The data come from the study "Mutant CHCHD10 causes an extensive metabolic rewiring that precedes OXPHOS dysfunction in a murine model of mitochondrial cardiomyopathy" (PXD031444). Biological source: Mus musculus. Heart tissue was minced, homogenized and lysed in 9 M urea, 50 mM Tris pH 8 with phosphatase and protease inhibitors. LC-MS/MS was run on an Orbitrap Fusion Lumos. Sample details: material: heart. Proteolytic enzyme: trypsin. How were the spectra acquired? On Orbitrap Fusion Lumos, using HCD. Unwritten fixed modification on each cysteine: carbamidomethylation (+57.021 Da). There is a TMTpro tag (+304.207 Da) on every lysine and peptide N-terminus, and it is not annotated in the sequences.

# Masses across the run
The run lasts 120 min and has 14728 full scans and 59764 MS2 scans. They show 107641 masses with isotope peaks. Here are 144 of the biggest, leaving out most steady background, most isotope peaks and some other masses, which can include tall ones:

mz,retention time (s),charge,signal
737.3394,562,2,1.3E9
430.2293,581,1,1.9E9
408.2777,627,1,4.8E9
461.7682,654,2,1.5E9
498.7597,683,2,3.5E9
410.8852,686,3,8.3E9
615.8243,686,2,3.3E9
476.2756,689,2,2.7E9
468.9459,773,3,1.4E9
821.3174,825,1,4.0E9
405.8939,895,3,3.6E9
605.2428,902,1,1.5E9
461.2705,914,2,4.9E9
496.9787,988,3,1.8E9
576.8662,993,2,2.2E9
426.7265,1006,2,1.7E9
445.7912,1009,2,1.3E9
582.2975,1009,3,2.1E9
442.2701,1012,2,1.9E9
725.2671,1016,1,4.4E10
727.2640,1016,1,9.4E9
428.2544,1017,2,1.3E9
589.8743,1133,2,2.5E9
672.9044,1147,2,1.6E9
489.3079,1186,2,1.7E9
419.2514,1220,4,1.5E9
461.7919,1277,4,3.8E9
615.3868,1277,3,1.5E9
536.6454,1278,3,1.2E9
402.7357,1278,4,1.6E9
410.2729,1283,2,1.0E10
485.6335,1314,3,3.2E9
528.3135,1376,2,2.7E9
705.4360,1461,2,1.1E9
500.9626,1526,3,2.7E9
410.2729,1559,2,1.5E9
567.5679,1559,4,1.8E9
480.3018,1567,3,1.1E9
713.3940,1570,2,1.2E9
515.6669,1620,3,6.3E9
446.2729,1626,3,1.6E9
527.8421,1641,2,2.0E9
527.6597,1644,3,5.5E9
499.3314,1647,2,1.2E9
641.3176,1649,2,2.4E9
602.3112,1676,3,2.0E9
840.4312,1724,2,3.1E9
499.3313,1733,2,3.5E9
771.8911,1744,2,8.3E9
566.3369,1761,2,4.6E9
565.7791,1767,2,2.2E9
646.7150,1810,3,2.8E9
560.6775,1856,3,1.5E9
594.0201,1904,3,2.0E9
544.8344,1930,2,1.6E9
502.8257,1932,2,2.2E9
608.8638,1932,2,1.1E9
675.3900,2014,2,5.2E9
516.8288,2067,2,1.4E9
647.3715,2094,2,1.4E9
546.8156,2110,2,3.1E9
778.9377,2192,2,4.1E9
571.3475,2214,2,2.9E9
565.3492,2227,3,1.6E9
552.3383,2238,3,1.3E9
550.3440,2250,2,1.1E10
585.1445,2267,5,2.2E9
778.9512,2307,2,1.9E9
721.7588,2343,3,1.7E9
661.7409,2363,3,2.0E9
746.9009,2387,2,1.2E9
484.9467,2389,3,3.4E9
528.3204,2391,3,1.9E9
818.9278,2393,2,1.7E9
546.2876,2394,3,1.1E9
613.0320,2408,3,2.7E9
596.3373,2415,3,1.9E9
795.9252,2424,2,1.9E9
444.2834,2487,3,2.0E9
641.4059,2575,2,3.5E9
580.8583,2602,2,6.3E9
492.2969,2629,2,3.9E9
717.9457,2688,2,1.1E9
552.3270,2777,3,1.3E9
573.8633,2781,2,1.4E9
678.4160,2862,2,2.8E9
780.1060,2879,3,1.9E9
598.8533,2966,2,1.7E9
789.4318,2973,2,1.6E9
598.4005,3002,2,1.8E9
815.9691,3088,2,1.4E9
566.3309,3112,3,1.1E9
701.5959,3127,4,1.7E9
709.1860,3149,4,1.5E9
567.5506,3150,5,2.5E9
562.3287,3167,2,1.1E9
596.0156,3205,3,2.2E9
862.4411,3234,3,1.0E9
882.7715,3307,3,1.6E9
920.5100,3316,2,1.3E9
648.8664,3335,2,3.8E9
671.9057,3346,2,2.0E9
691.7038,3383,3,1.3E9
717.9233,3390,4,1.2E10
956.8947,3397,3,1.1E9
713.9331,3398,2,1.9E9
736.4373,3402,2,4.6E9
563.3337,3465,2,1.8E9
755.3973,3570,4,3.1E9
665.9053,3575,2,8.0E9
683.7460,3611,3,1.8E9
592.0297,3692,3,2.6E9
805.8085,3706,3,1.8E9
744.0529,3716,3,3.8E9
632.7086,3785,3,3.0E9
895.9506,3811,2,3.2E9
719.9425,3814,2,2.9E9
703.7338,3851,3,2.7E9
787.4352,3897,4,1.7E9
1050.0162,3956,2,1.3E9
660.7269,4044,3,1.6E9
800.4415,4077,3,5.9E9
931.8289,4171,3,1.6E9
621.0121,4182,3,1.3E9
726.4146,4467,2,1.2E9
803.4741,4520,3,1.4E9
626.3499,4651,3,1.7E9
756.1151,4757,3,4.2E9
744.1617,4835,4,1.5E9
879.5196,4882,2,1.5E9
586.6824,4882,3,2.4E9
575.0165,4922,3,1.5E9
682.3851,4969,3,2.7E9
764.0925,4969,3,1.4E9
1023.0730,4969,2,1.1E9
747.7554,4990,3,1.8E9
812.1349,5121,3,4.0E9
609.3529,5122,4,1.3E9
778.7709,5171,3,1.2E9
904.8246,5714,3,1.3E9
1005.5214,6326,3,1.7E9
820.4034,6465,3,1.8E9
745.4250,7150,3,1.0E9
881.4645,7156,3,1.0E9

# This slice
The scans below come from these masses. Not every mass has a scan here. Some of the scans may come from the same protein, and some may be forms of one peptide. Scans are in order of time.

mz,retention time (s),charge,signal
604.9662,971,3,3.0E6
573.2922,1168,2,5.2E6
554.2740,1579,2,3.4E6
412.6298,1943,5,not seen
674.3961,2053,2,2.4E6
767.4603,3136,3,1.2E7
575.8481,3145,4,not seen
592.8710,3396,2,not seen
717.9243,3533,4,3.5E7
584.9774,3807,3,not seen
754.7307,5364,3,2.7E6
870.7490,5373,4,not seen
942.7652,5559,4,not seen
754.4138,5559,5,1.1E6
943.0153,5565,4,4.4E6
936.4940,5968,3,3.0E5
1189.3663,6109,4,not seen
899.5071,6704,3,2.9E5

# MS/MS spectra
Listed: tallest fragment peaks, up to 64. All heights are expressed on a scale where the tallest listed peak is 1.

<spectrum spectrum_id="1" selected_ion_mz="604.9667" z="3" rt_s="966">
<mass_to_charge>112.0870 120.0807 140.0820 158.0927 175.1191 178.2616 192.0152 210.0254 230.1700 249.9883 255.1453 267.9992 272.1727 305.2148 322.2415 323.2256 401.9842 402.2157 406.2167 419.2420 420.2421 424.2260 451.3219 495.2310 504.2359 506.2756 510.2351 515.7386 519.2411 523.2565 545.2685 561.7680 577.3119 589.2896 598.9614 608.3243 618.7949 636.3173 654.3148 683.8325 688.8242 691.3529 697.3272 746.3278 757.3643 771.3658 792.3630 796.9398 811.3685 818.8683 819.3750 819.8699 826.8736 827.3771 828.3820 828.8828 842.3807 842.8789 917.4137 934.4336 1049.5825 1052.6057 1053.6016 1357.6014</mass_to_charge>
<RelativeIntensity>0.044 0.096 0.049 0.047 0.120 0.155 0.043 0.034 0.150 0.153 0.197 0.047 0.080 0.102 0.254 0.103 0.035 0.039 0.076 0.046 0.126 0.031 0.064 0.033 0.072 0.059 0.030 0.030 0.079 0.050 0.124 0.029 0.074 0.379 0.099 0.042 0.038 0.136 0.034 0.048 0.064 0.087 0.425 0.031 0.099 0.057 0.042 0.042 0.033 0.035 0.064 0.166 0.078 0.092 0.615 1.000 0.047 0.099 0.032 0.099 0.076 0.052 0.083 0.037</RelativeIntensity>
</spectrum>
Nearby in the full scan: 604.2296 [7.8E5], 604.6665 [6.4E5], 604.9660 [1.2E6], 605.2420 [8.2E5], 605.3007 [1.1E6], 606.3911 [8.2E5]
Fragment matches:
175.1191	y1
272.1727	y2
419.2420	y3
506.2756	y4
577.3119	y5
691.3529	y6
934.4336	y8
589.2896	y10²⁺
697.3272	y12²⁺
420.2421	b1
636.3173	b3
561.7680	b7²⁺
618.7949	b8²⁺
654.3148	b9²⁺
771.3658	b11²⁺
158.0927	y1-NH3
255.1453	y2-NH3
402.2157	y3-NH3
917.4137	y8-NH3
688.8242	b10-H2O²⁺
811.3685	b12-NH3²⁺
608.3243	a3
598.9614	precursor-H2O³⁺
112.0870	immonium R-NH3
120.0807	immonium F
305.2148	whole tag
Candidate: DSESRNENASFPR
ID confidence: 99%
Could also be: none close
Source protein: Reticulon-4 (Rtn4, Q99P72)

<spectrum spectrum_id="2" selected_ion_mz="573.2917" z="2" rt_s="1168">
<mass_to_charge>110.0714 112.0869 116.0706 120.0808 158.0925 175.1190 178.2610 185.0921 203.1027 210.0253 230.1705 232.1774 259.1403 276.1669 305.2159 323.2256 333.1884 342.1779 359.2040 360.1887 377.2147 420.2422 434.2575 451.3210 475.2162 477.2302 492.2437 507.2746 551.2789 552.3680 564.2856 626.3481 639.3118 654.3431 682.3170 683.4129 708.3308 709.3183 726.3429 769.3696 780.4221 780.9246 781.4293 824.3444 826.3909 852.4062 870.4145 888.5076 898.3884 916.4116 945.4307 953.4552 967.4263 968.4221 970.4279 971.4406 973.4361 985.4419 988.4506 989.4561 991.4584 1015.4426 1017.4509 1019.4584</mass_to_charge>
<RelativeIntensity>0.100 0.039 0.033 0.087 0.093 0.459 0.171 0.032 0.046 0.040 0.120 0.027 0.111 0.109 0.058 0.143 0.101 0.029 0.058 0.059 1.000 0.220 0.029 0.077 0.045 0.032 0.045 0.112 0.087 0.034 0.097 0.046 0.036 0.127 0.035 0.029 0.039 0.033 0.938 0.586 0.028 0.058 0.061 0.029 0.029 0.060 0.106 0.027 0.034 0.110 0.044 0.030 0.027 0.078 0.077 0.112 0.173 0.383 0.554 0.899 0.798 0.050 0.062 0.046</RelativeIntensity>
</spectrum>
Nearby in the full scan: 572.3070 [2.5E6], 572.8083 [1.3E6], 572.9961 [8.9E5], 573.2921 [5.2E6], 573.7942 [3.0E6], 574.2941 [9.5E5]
Fragment matches:
175.1190	y1
276.1669	y2
377.2147	y3
492.2437	y4
639.3118	y5
726.3429	y6
420.2422	b1
507.2746	b2
654.3431	b3
769.3696	b4
870.4145	b5
158.0925	y1-NH3
259.1403	y2-NH3
359.2040	y3-H2O
360.1887	y3-NH3
475.2162	y4-NH3
708.3308	y6-H2O
709.3183	y6-NH3
852.4062	b5-H2O
953.4552	b6-H2O
626.3481	a3
564.2856	precursor-H2O²⁺
185.0921	int TT-H2O
203.1027	int TT
112.0869	immonium R-NH3
120.0808	immonium F
305.2159	whole tag
Candidate: DSFDTTR
ID confidence: 99%
Could also be: none close
Source protein: Alpha-sarcoglycan (Sgca, P82350)

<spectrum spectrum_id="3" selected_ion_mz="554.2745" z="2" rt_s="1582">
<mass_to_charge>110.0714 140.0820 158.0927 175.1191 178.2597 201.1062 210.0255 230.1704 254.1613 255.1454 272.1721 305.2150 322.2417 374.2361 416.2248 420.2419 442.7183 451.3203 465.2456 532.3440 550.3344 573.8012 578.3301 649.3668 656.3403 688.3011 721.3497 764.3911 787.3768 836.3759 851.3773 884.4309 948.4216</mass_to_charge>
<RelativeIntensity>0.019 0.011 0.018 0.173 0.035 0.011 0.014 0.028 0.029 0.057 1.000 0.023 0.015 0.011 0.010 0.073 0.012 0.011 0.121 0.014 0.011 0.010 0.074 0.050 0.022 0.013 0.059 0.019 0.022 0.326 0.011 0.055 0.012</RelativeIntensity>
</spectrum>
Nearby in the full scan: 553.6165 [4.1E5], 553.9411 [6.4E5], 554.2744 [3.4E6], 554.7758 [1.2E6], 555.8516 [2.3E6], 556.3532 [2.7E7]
Fragment matches:
175.1191	y1
272.1721	y2
721.3497	b4
836.3759	b5
158.0927	y1-NH3
254.1613	y2-H2O
255.1454	y2-NH3
578.3301	a3
305.2150	whole tag
Candidate: GM(ox)PDDPR
ID confidence: 85%
Could also be: something else, probability 15%
Source protein: SWI/SNF-related matrix-associated actin-dependent regulator of chromatin subfamily A member 4 (Smarca4, Q3TKT4)

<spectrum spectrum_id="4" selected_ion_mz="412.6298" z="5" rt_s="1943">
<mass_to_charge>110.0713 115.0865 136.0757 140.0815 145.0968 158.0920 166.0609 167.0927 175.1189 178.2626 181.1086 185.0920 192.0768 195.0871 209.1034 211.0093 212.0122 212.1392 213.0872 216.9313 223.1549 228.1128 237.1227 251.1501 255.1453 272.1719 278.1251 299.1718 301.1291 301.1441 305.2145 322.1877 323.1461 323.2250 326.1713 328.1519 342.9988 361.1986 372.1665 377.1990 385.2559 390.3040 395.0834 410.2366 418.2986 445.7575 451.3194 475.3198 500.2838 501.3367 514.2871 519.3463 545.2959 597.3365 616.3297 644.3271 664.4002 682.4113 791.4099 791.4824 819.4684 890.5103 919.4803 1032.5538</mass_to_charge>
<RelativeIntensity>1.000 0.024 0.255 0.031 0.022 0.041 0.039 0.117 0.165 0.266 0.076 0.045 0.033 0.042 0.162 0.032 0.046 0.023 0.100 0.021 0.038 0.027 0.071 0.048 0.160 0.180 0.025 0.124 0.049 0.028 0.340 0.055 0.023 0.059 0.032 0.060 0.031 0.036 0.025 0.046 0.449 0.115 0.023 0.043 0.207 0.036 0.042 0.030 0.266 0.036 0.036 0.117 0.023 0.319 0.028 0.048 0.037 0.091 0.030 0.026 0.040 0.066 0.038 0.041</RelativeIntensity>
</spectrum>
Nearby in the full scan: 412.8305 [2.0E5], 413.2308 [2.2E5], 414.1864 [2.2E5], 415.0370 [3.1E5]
Fragment matches:
175.1189	y1
272.1719	y2
385.2559	y3
500.2838	y4
597.3365	y5
299.1718	y5²⁺
791.4099	y7
919.4803	y8
1032.5538	y9
418.2986	b1
519.3463	b2
682.4113	b3
819.4684	b4
410.2366	b4²⁺
890.5103	b5
445.7575	b5²⁺
514.2871	b6²⁺
158.0920	y1-NH3
255.1453	y2-NH3
501.3367	b2-H2O
664.4002	b3-H2O
390.3040	a1
167.0927	int GH-CO
181.1086	int HA-CO
185.0920	int PD-CO
195.0871	int GH
209.1034	int HA
213.0872	int PD
223.1549	int HL-CO
251.1501	int HL
301.1291	int YH
322.1877	int AHL
323.1461	int QGH
326.1713	int PDL
372.1665	int YHA
110.0713	immonium H
136.0757	immonium Y
305.2145	whole tag
Candidate: LTYHAHLQGHPDLPR
ID confidence: 99%
Could also be: none close
Source protein: Alpha-sarcoglycan (Sgca, P82350)

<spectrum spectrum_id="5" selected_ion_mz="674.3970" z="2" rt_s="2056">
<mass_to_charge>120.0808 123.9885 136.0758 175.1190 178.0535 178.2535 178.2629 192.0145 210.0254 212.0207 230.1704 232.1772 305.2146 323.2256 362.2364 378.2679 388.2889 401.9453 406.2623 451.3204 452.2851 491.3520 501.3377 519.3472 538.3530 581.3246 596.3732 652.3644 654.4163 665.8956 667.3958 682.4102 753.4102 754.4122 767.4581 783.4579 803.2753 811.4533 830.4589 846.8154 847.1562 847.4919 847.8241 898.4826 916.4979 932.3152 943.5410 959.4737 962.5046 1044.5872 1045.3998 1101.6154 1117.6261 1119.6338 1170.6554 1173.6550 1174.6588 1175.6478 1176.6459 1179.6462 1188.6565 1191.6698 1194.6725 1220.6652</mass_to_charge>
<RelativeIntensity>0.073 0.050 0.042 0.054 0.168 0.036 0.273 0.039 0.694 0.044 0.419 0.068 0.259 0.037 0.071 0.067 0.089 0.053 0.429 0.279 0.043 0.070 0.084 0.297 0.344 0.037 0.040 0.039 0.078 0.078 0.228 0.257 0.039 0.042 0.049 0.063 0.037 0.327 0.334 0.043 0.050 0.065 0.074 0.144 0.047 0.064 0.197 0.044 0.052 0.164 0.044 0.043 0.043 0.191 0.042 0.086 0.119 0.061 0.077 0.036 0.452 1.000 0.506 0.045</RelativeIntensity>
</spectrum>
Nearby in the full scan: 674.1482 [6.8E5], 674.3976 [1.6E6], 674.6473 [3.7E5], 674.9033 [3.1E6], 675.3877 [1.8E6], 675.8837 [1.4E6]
Fragment matches:
451.3204	y1
767.4581	y5
452.2851	b1
581.3246	b2
652.3644	b3
753.4102	b4
120.0808	immonium F
305.2146	whole tag
Candidate: FEATSGK
ID confidence: 60%
Could also be: something else, probability 40%
Source protein: Ubiquitin carboxyl-terminal hydrolase 24 (Usp24, B1AY13), if the peptide is right

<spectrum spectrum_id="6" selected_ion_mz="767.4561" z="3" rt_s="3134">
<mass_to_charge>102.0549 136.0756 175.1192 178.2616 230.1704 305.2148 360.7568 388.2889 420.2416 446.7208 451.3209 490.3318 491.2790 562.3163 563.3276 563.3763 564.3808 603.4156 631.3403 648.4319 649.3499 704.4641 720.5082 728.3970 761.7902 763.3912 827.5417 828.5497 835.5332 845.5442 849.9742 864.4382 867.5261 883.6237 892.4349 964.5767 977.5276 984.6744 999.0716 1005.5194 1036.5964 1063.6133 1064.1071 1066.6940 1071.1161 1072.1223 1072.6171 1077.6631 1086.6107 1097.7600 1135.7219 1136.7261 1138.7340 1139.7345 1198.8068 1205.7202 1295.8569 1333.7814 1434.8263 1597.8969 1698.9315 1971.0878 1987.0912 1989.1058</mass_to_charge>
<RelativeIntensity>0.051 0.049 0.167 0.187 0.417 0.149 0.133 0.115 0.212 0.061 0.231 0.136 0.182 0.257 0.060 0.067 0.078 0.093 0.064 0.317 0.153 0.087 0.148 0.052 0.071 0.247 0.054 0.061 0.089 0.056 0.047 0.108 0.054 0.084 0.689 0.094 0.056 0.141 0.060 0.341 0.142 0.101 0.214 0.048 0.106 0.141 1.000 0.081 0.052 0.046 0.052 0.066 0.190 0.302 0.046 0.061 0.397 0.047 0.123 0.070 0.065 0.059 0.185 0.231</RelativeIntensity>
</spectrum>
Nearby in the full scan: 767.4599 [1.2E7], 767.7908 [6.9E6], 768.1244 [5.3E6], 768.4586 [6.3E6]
Fragment matches:
451.3209	y1
883.6237	y2
984.6744	y3
1097.7600	y4
1198.8068	y5
1295.8569	y6
648.4319	y6²⁺
420.2416	b1
491.2790	b2
562.3163	b3
649.3499	b4
763.3912	b5
892.4349	b6
1005.5194	b7
631.3403	b4-H2O
864.4382	a6
977.5276	a7
761.7902	precursor-NH3³⁺
845.5442	int PTLTK
102.0549	immonium E
305.2148	whole tag
Candidate: DAASNEIPTLTKK
ID confidence: 90%
Could also be: none close
Source protein: Reticulon-4 (Rtn4, Q99P72)

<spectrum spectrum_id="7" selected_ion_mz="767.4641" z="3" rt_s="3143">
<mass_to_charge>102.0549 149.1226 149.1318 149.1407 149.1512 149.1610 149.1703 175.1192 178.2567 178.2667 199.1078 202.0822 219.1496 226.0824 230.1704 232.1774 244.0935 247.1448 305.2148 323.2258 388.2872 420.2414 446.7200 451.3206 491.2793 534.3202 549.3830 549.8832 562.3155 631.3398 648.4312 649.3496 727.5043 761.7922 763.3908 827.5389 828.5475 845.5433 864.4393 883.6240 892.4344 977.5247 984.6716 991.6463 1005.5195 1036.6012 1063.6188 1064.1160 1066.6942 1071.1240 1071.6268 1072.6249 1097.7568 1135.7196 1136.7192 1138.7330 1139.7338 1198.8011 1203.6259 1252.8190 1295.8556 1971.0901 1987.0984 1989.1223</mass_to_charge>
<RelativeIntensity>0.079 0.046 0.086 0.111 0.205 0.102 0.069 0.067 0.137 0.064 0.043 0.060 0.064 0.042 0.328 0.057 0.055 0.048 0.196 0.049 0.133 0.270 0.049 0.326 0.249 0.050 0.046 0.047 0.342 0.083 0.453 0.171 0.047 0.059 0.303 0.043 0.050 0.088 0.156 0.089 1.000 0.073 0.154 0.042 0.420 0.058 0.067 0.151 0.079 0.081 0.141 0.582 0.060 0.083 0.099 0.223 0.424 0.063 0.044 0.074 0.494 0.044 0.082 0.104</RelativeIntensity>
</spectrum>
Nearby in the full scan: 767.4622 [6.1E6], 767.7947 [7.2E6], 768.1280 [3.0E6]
Same precursor as scan 6 and at about the same time. Shared peaks include that scan's b7, y1, y2, y3, y4, y5, y6 and y6²⁺.
Fragment matches:
451.3206	y1
883.6240	y2
984.6716	y3
1097.7568	y4
549.3830	y4²⁺
1198.8011	y5
1295.8556	y6
648.4312	y6²⁺
420.2414	b1
491.2793	b2
562.3155	b3
649.3496	b4
763.3908	b5
892.4344	b6
1005.5195	b7
1203.6259	b9
631.3398	b4-H2O
534.3202	a3
864.4393	a6
977.5247	a7
761.7922	precursor-NH3³⁺
199.1078	int PT
202.0822	int SN
226.0824	int NE-H2O
244.0935	int NE
845.5433	int PTLTK
102.0549	immonium E
305.2148	whole tag
549.8832	y4²⁺ iso1
Candidate: DAASNEIPTLTKK
ID confidence: 99%
Could also be: none close
Source protein: Reticulon-4 (Rtn4, Q99P72)

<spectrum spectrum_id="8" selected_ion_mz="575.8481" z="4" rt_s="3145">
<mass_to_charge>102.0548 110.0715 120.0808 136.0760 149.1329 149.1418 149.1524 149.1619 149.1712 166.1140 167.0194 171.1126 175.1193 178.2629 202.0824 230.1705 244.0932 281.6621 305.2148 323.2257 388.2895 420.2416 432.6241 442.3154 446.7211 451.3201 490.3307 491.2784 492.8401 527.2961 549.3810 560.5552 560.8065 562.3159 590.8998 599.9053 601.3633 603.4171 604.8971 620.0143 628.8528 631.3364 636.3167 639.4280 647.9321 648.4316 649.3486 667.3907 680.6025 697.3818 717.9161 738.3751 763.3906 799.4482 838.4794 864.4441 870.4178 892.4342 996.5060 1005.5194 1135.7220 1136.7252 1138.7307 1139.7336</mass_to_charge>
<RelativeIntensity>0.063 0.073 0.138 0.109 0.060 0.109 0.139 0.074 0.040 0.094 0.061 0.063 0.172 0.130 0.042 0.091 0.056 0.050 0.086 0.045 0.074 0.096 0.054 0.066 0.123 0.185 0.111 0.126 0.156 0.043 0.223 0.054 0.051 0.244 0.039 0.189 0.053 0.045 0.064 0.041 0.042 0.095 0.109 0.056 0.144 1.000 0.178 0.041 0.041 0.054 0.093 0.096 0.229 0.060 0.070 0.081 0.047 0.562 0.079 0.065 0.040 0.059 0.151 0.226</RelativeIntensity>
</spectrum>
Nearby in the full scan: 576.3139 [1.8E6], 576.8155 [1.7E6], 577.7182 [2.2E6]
The same neutral mass as scan 7, in a different charge state and at about the same time. The peaks in common include scan 7's b3, b4, b5, b6, b7, y1, y4²⁺ and y6²⁺.
Fragment matches:
451.3201	y1
442.3154	y2²⁺
492.8401	y3²⁺
549.3810	y4²⁺
599.9053	y5²⁺
648.4316	y6²⁺
432.6241	y6³⁺
420.2416	b1
491.2784	b2
562.3159	b3
649.3486	b4
763.3906	b5
892.4342	b6
1005.5194	b7
590.8998	y5-H2O²⁺
639.4280	y6-H2O²⁺
631.3364	b4-H2O
864.4441	a6
202.0824	int SN
244.0932	int NE
102.0548	immonium E
305.2148	whole tag
Candidate: DAASNEIPTLTKK
ID confidence: 99%
Could also be: none close
Source protein: Reticulon-4 (Rtn4, Q99P72)

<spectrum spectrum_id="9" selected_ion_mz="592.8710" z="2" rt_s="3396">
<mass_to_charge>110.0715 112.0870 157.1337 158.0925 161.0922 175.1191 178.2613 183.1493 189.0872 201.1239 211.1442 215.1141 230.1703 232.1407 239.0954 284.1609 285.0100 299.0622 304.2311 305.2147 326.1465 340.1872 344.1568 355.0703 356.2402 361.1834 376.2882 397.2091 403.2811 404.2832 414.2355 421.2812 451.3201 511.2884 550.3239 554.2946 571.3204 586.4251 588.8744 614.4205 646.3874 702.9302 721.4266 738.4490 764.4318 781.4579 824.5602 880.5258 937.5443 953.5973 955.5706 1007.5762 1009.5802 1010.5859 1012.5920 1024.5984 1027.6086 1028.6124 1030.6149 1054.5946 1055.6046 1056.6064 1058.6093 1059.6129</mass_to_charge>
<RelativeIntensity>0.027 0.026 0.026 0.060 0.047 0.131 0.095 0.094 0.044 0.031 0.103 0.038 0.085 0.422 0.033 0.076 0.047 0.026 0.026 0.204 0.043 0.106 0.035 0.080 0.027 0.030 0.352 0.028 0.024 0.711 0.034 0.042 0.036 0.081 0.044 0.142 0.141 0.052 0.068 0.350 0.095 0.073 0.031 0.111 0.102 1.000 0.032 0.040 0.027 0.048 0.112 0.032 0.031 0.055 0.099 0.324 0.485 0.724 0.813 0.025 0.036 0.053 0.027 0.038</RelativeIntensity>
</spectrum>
Fragment matches:
175.1191	y1
232.1407	y2
361.1834	y3
571.3204	y5
781.4579	y7
404.2832	b1
614.4205	b3
824.5602	b5
953.5973	b6
158.0925	y1-NH3
215.1141	y2-NH3
344.1568	y3-NH3
554.2946	y5-NH3
764.4318	y7-NH3
376.2882	a1
586.4251	a3
183.1493	int PL-CO
211.1442	int PL
340.1872	int PIE
397.2091	int PIEG
421.2812	int PLPI
550.3239	int PLPIE
112.0870	immonium R-NH3
305.2147	whole tag
Candidate: VPLPIEGR
ID confidence: 99%
Could also be: none close
Source protein: Alpha-sarcoglycan (Sgca, P82350)

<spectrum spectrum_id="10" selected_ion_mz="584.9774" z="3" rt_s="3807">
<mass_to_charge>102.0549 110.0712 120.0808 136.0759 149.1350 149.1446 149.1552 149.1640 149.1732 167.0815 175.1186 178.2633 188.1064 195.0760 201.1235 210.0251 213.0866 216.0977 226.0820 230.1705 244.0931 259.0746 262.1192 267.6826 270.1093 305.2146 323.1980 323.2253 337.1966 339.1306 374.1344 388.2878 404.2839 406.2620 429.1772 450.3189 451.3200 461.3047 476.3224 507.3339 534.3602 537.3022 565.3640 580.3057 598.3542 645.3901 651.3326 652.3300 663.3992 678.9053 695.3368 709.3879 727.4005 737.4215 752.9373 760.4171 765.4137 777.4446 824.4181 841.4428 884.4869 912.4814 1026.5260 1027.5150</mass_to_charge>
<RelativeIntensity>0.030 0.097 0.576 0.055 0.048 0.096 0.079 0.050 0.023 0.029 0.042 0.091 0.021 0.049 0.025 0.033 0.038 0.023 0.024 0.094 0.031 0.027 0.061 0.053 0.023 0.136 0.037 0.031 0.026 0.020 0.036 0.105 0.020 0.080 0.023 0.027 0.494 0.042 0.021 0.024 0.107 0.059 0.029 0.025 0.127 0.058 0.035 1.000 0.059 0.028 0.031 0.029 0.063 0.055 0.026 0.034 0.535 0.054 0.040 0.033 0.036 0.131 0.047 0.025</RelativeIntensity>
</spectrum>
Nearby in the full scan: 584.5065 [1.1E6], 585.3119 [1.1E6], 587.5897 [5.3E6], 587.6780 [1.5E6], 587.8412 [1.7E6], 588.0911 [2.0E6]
Fragment matches:
451.3200	y1
598.3542	y2
727.4005	y3
841.4428	y4
406.2620	b1
537.3022	b2
652.3300	b3
765.4137	b4
912.4814	b5
1026.5260	b6
534.3602	y2-CH4SO
663.3992	y3-CH4SO
709.3879	y3-H2O
777.4446	y4-CH4SO
824.4181	y4-NH3
737.4215	a4
884.4869	a5
216.0977	int NE-CO
226.0820	int NE-H2O
244.0931	int NE
262.1192	int FN
102.0549	immonium E
120.0808	immonium F
305.2146	whole tag
Candidate: TMDIFNEM(ox)K
ID confidence: 99%
Could also be: none close
Source protein: Reticulon-4 (Rtn4, Q99P72)

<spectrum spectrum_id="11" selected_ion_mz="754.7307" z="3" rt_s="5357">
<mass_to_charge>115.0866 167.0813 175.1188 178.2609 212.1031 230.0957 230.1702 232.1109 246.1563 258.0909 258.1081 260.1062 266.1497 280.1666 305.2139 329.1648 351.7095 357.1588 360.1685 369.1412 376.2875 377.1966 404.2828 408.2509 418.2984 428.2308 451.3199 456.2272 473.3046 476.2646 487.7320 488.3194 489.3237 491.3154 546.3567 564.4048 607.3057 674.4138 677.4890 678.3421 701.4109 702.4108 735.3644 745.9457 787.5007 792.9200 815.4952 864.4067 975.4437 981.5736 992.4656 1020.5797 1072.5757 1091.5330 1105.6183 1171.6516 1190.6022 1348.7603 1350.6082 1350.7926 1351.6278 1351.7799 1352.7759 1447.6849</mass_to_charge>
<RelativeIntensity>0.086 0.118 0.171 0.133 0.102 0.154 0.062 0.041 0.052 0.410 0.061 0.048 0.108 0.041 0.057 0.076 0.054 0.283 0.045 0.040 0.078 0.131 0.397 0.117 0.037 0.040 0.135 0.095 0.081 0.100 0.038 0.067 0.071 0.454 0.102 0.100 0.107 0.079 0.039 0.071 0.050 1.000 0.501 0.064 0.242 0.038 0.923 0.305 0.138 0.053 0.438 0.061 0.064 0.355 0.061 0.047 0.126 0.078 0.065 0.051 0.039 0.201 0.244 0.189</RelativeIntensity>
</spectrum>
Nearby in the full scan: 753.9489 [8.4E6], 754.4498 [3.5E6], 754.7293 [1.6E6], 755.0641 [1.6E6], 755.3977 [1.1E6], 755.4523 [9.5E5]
Fragment matches:
175.1188	y1
246.1563	y2
377.1966	y3
476.2646	y4
607.3057	y5
678.3421	y6
735.3644	y7
864.4067	y8
992.4656	y9
1091.5330	y10
1190.6022	y11
1447.6849	y13
404.2828	b1
491.3154	b2
702.4108	b4
815.4952	b5
1072.5757	b7
1171.6516	b8
360.1685	y3-NH3
975.4437	y9-NH3
487.7320	y9-H2O²⁺
473.3046	b2-H2O
376.2875	a1
674.4138	a4
787.5007	a5
212.1031	int PN
230.0957	int PC-CO
232.1109	int CV-CO
258.0909	int PC
258.1081	int QE
260.1062	int CV
357.1588	int PCV
456.2272	int PCVV
305.2139	whole tag
Candidate: VSPNLPCVVQEGAMVMAR
ID confidence: 99%
Could also be: none close
Source protein: Pyrroline-5-carboxylate reductase 3 (Pycr3, Q9DCC4)

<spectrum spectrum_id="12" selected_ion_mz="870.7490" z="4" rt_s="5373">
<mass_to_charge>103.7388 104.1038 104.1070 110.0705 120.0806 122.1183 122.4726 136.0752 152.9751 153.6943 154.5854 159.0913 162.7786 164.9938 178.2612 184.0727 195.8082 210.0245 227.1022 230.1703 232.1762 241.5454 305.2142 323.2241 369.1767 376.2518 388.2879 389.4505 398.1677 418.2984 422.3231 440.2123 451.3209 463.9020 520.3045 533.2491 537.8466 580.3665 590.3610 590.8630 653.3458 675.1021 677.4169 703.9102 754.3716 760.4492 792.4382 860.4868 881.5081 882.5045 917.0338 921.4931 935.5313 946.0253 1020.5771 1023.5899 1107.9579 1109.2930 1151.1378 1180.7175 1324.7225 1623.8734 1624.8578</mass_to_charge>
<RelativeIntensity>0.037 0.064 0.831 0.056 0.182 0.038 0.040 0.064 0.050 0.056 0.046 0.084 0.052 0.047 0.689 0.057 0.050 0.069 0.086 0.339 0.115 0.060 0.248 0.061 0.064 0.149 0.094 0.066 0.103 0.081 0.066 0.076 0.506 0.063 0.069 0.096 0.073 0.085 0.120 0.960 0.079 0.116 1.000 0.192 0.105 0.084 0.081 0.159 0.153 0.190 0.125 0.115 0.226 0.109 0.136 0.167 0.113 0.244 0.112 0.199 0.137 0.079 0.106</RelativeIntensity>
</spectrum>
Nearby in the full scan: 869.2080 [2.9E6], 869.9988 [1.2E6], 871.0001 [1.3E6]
Fragment matches:
451.3209	y1
580.3665	y2
677.4169	y3
792.4382	y4
921.4931	y5
376.2518	b1
520.3045	b3
1180.7175	b6
590.8630	b6²⁺
703.9102	b8²⁺
760.4492	b9²⁺
860.4868	b11²⁺
917.0338	b12²⁺
653.3458	int PEIAEL
120.0806	immonium F
305.2142	whole tag
Candidate: AGSLKDPEIAELFFKEDPEK
ID confidence: 99%
Could also be: none close
Source protein: Serine/threonine-protein kinase TAO1 (Taok1, Q5F2E8)

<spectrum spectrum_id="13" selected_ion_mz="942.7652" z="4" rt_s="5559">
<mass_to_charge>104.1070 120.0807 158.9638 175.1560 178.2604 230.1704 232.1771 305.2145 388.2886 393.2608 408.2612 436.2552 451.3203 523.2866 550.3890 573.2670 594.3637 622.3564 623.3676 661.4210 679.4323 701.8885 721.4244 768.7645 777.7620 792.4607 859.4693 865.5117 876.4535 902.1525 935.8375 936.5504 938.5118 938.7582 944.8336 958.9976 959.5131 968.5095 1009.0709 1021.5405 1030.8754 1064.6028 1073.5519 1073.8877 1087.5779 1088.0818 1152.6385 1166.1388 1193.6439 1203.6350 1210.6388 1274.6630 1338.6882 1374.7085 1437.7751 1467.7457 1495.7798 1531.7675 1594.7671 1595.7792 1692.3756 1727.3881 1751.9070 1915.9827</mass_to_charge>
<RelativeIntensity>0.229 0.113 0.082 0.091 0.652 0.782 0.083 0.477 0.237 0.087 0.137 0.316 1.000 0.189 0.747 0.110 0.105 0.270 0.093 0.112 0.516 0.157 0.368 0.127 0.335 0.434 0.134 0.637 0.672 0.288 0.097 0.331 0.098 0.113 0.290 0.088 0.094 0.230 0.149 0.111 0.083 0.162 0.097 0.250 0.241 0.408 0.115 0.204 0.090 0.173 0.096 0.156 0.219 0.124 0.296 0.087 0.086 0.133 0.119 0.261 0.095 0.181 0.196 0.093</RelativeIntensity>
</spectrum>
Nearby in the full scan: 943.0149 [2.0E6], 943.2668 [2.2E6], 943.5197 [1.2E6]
Fragment matches:
451.3203	y1
550.3890	y2
679.4323	y3
865.5117	y4
936.5504	y5
1064.6028	y6
1193.6439	y7
1437.7751	y9
1009.0709	y11²⁺
436.2552	b1
523.2866	b2
622.3564	b3
721.4244	b4
792.4607	b5
701.8885	b10²⁺
1751.9070	b13
876.4535	b13²⁺
1166.1388	b15²⁺
777.7620	b15³⁺
902.1525	b18³⁺
944.8336	b19³⁺
968.5095	b20³⁺
1073.5519	b22³⁺
661.4210	y3-H2O
408.2612	a1
594.3637	a3
938.5118	precursor-NH3⁴⁺
573.2670	int PFEQA
120.0807	immonium F
305.2145	whole tag
938.7582	precursor-NH3⁴⁺ iso1
1073.8877	b22³⁺ iso1
Candidate: MSVVAPVREEYADFKPFEQAWEVK
ID confidence: 99%
Could also be: none close
Source protein: Reticulon-4 (Rtn4, Q99P72)

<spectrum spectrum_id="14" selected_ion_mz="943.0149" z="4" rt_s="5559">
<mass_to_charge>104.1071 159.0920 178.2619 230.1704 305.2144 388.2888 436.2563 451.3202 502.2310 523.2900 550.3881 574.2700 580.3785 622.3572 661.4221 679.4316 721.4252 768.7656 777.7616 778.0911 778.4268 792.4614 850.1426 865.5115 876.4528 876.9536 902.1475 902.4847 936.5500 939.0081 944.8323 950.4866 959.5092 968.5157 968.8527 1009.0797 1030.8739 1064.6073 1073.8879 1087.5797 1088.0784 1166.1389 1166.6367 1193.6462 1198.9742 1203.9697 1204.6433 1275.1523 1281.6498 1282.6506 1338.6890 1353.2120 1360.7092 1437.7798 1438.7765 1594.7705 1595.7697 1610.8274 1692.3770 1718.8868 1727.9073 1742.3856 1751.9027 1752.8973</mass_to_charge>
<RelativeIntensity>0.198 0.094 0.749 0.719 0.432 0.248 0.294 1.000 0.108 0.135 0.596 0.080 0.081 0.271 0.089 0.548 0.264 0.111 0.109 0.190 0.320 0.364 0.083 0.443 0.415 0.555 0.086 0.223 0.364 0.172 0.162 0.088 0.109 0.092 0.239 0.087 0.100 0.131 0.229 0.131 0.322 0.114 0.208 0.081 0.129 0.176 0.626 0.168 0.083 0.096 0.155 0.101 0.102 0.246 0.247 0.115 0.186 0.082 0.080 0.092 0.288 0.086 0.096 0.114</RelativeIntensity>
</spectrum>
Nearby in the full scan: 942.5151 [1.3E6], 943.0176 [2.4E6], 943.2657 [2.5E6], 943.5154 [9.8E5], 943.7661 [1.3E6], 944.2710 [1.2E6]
Fragment matches:
451.3202	y1
550.3881	y2
679.4316	y3
865.5115	y4
936.5500	y5
1064.6073	y6
1193.6462	y7
1437.7798	y9
1009.0797	y11²⁺
436.2563	b1
523.2900	b2
622.3572	b3
721.4252	b4
792.4614	b5
1751.9027	b13
876.4528	b13²⁺
1166.1389	b15²⁺
777.7616	b15³⁺
902.1475	b18³⁺
944.8323	b19³⁺
968.5157	b20³⁺
661.4221	y3-H2O
502.2310	int PFEQ
580.3785	int FK
159.0920	immonium W
305.2144	whole tag
778.0911	b15³⁺ iso1
778.4268	b15³⁺ iso2
876.9536	b13²⁺ iso1
902.4847	b18³⁺ iso1
968.8527	b20³⁺ iso1
1166.6367	b15²⁺ iso1
1438.7765	y9 iso1
1752.8973	b13 iso1
Candidate: MSVVAPVREEYADFKPFEQAWEVK via the M+1 peak
ID confidence: 90%
Could also be: none close
Source protein: Reticulon-4 (Rtn4, Q99P72)

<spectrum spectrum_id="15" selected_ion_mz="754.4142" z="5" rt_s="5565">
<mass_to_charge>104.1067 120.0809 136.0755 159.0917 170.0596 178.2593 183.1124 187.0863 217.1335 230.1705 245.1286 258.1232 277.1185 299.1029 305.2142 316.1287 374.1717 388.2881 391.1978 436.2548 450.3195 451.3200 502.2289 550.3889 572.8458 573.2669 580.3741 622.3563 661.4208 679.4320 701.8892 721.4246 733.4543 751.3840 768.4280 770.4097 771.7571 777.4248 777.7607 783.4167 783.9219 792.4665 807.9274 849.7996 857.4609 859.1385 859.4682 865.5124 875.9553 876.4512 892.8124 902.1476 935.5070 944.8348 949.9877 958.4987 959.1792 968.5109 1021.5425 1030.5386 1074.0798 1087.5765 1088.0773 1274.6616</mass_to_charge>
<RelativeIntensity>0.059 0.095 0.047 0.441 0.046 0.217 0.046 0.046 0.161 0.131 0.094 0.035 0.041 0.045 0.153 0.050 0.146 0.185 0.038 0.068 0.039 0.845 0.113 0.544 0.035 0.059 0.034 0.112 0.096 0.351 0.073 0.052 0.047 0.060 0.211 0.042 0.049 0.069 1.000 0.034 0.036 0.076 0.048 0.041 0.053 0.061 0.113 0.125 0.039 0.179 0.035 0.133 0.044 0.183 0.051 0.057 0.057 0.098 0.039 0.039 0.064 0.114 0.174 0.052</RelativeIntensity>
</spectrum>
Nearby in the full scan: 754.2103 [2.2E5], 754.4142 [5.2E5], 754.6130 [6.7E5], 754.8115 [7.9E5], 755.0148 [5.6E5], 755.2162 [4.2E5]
Same neutral mass as scan 13, at another charge and at about the same time. Shared peaks include that scan's b15³⁺, b18³⁺, b19³⁺, b20³⁺, y1, y2, y3 and y4.
Fragment matches:
451.3200	y1
550.3889	y2
679.4320	y3
865.5124	y4
436.2548	b1
622.3563	b3
721.4246	b4
792.4665	b5
572.8458	b8²⁺
701.8892	b10²⁺
783.4167	b11²⁺
876.4512	b13²⁺
949.9877	b14²⁺
777.7607	b15³⁺
859.1385	b17³⁺
902.1476	b18³⁺
944.8348	b19³⁺
968.5109	b20³⁺
1030.5386	b21³⁺
661.4208	y3-H2O
217.1335	int PF-CO
245.1286	int PF
258.1232	int AW
277.1185	int FE
316.1287	int WE
374.1717	int PFE
502.2289	int PFEQ
573.2669	int PFEQA
580.3741	int FK
120.0809	immonium F
136.0755	immonium Y
159.0917	immonium W
305.2142	whole tag
783.9219	b11²⁺ iso1
859.4682	b17³⁺ iso1
Candidate: MSVVAPVREEYADFKPFEQAWEVK
ID confidence: 99%
Could also be: none close
Source protein: Reticulon-4 (Rtn4, Q99P72)

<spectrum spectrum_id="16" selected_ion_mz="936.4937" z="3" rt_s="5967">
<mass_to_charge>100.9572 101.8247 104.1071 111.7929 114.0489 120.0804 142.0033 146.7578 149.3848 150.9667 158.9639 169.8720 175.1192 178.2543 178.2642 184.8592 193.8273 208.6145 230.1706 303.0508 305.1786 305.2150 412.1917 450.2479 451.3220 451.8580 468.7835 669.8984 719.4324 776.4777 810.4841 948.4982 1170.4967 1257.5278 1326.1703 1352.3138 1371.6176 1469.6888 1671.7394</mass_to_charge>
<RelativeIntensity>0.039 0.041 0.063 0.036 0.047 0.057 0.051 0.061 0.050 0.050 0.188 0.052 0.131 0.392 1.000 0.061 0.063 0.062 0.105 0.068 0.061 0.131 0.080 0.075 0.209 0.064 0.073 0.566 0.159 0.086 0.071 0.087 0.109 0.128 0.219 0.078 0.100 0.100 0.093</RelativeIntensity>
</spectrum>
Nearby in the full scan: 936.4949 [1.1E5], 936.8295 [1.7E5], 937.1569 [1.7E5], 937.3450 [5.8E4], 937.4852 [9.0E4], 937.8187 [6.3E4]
Fragment matches:
175.1192	y1
450.2479	y3
1170.4967	y9
1257.5278	y10
1469.6888	y12
1671.7394	y14
669.8984	b7²⁺
719.4324	b8²⁺
810.4841	b10-H2O²⁺
120.0804	immonium F
305.2150	whole tag
Candidate: KTLNASDVLSAMEEMEFQR
ID confidence: 90%
Could also be: none close
Source protein: DNA polymerase epsilon subunit 3 (Pole3, Q9JKP7)

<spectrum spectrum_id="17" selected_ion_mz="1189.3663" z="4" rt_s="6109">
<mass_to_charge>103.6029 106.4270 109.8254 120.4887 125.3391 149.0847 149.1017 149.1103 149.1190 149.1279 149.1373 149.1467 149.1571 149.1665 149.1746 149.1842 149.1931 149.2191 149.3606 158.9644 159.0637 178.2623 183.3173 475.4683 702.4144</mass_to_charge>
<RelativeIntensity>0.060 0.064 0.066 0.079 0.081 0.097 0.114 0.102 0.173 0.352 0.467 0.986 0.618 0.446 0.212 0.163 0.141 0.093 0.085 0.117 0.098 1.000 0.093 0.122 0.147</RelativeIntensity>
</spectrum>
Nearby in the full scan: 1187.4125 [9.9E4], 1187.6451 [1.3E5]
Fragment matches: none
Candidate: no confident match

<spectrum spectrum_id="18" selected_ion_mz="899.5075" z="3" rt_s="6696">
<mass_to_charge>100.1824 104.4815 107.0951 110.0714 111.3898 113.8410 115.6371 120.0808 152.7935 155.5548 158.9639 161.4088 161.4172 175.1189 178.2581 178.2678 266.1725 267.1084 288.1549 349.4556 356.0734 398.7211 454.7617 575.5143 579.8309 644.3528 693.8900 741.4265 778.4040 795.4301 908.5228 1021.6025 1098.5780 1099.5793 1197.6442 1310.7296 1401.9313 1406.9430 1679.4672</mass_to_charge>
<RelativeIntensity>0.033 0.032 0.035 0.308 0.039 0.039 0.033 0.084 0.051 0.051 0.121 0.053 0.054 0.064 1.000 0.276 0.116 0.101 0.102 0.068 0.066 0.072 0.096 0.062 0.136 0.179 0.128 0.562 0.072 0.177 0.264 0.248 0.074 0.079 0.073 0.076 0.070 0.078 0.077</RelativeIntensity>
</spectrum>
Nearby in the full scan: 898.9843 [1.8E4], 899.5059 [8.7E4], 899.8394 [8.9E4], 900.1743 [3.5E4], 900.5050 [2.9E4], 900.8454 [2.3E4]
Fragment matches:
175.1189	y1
741.4265	y6
1098.5780	y9
1197.6442	y10
1310.7296	y11
795.4301	b4
908.5228	b5
1021.6025	b6
579.8309	b7²⁺
644.3528	b8²⁺
693.8900	b9²⁺
778.4040	b4-NH3
267.1084	int HE
110.0714	immonium H
120.0808	immonium F
1099.5793	y9 iso1
Candidate: NTFQLLHEVLVIEDPIQVER
ID confidence: 99%
Could also be: none close
Source protein: Ubiquitin carboxyl-terminal hydrolase 24 (Usp24, B1AY13)

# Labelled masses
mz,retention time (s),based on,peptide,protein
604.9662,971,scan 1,DSESRNENASFPR,Rtn4
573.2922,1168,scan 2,DSFDTTR,Sgca
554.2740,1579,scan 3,GM(ox)PDDPR,Smarca4
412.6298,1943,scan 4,LTYHAHLQGHPDLPR,Sgca
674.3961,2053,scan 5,FEATSGK (uncertain),"Usp24, if the peptide is right"
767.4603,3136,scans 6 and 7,DAASNEIPTLTKK,Rtn4
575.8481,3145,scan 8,DAASNEIPTLTKK,Rtn4
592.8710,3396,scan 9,VPLPIEGR,Sgca
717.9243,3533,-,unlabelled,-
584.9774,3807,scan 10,TMDIFNEM(ox)K,Rtn4
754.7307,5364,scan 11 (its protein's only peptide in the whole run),VSPNLPCVVQEGAMVMAR,Pycr3 (rests on one peptide)
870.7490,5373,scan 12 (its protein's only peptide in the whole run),AGSLKDPEIAELFFKEDPEK,Taok1 (rests on one peptide)
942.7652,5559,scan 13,MSVVAPVREEYADFKPFEQAWEVK,Rtn4
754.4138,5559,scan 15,MSVVAPVREEYADFKPFEQAWEVK,Rtn4
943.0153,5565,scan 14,MSVVAPVREEYADFKPFEQAWEVK via the M+1 peak,Rtn4
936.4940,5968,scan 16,KTLNASDVLSAMEEMEFQR,Pole3
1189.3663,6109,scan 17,unlabelled,-
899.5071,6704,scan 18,NTFQLLHEVLVIEDPIQVER,Usp24

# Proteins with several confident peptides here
- Scans 1, 6, 7, 8, 10, 13, 14 and 15: 4 peptides of Reticulon-4 (Rtn4, Q99P72). These scans cover residues 348-380, 417-429 and 789-801 of its 1162 residues.
- Scans 2, 4 and 9: 3 peptides of Alpha-sarcoglycan (Sgca, P82350). These scans cover residues 60-74, 111-117 and 185-192 of its 387 residues.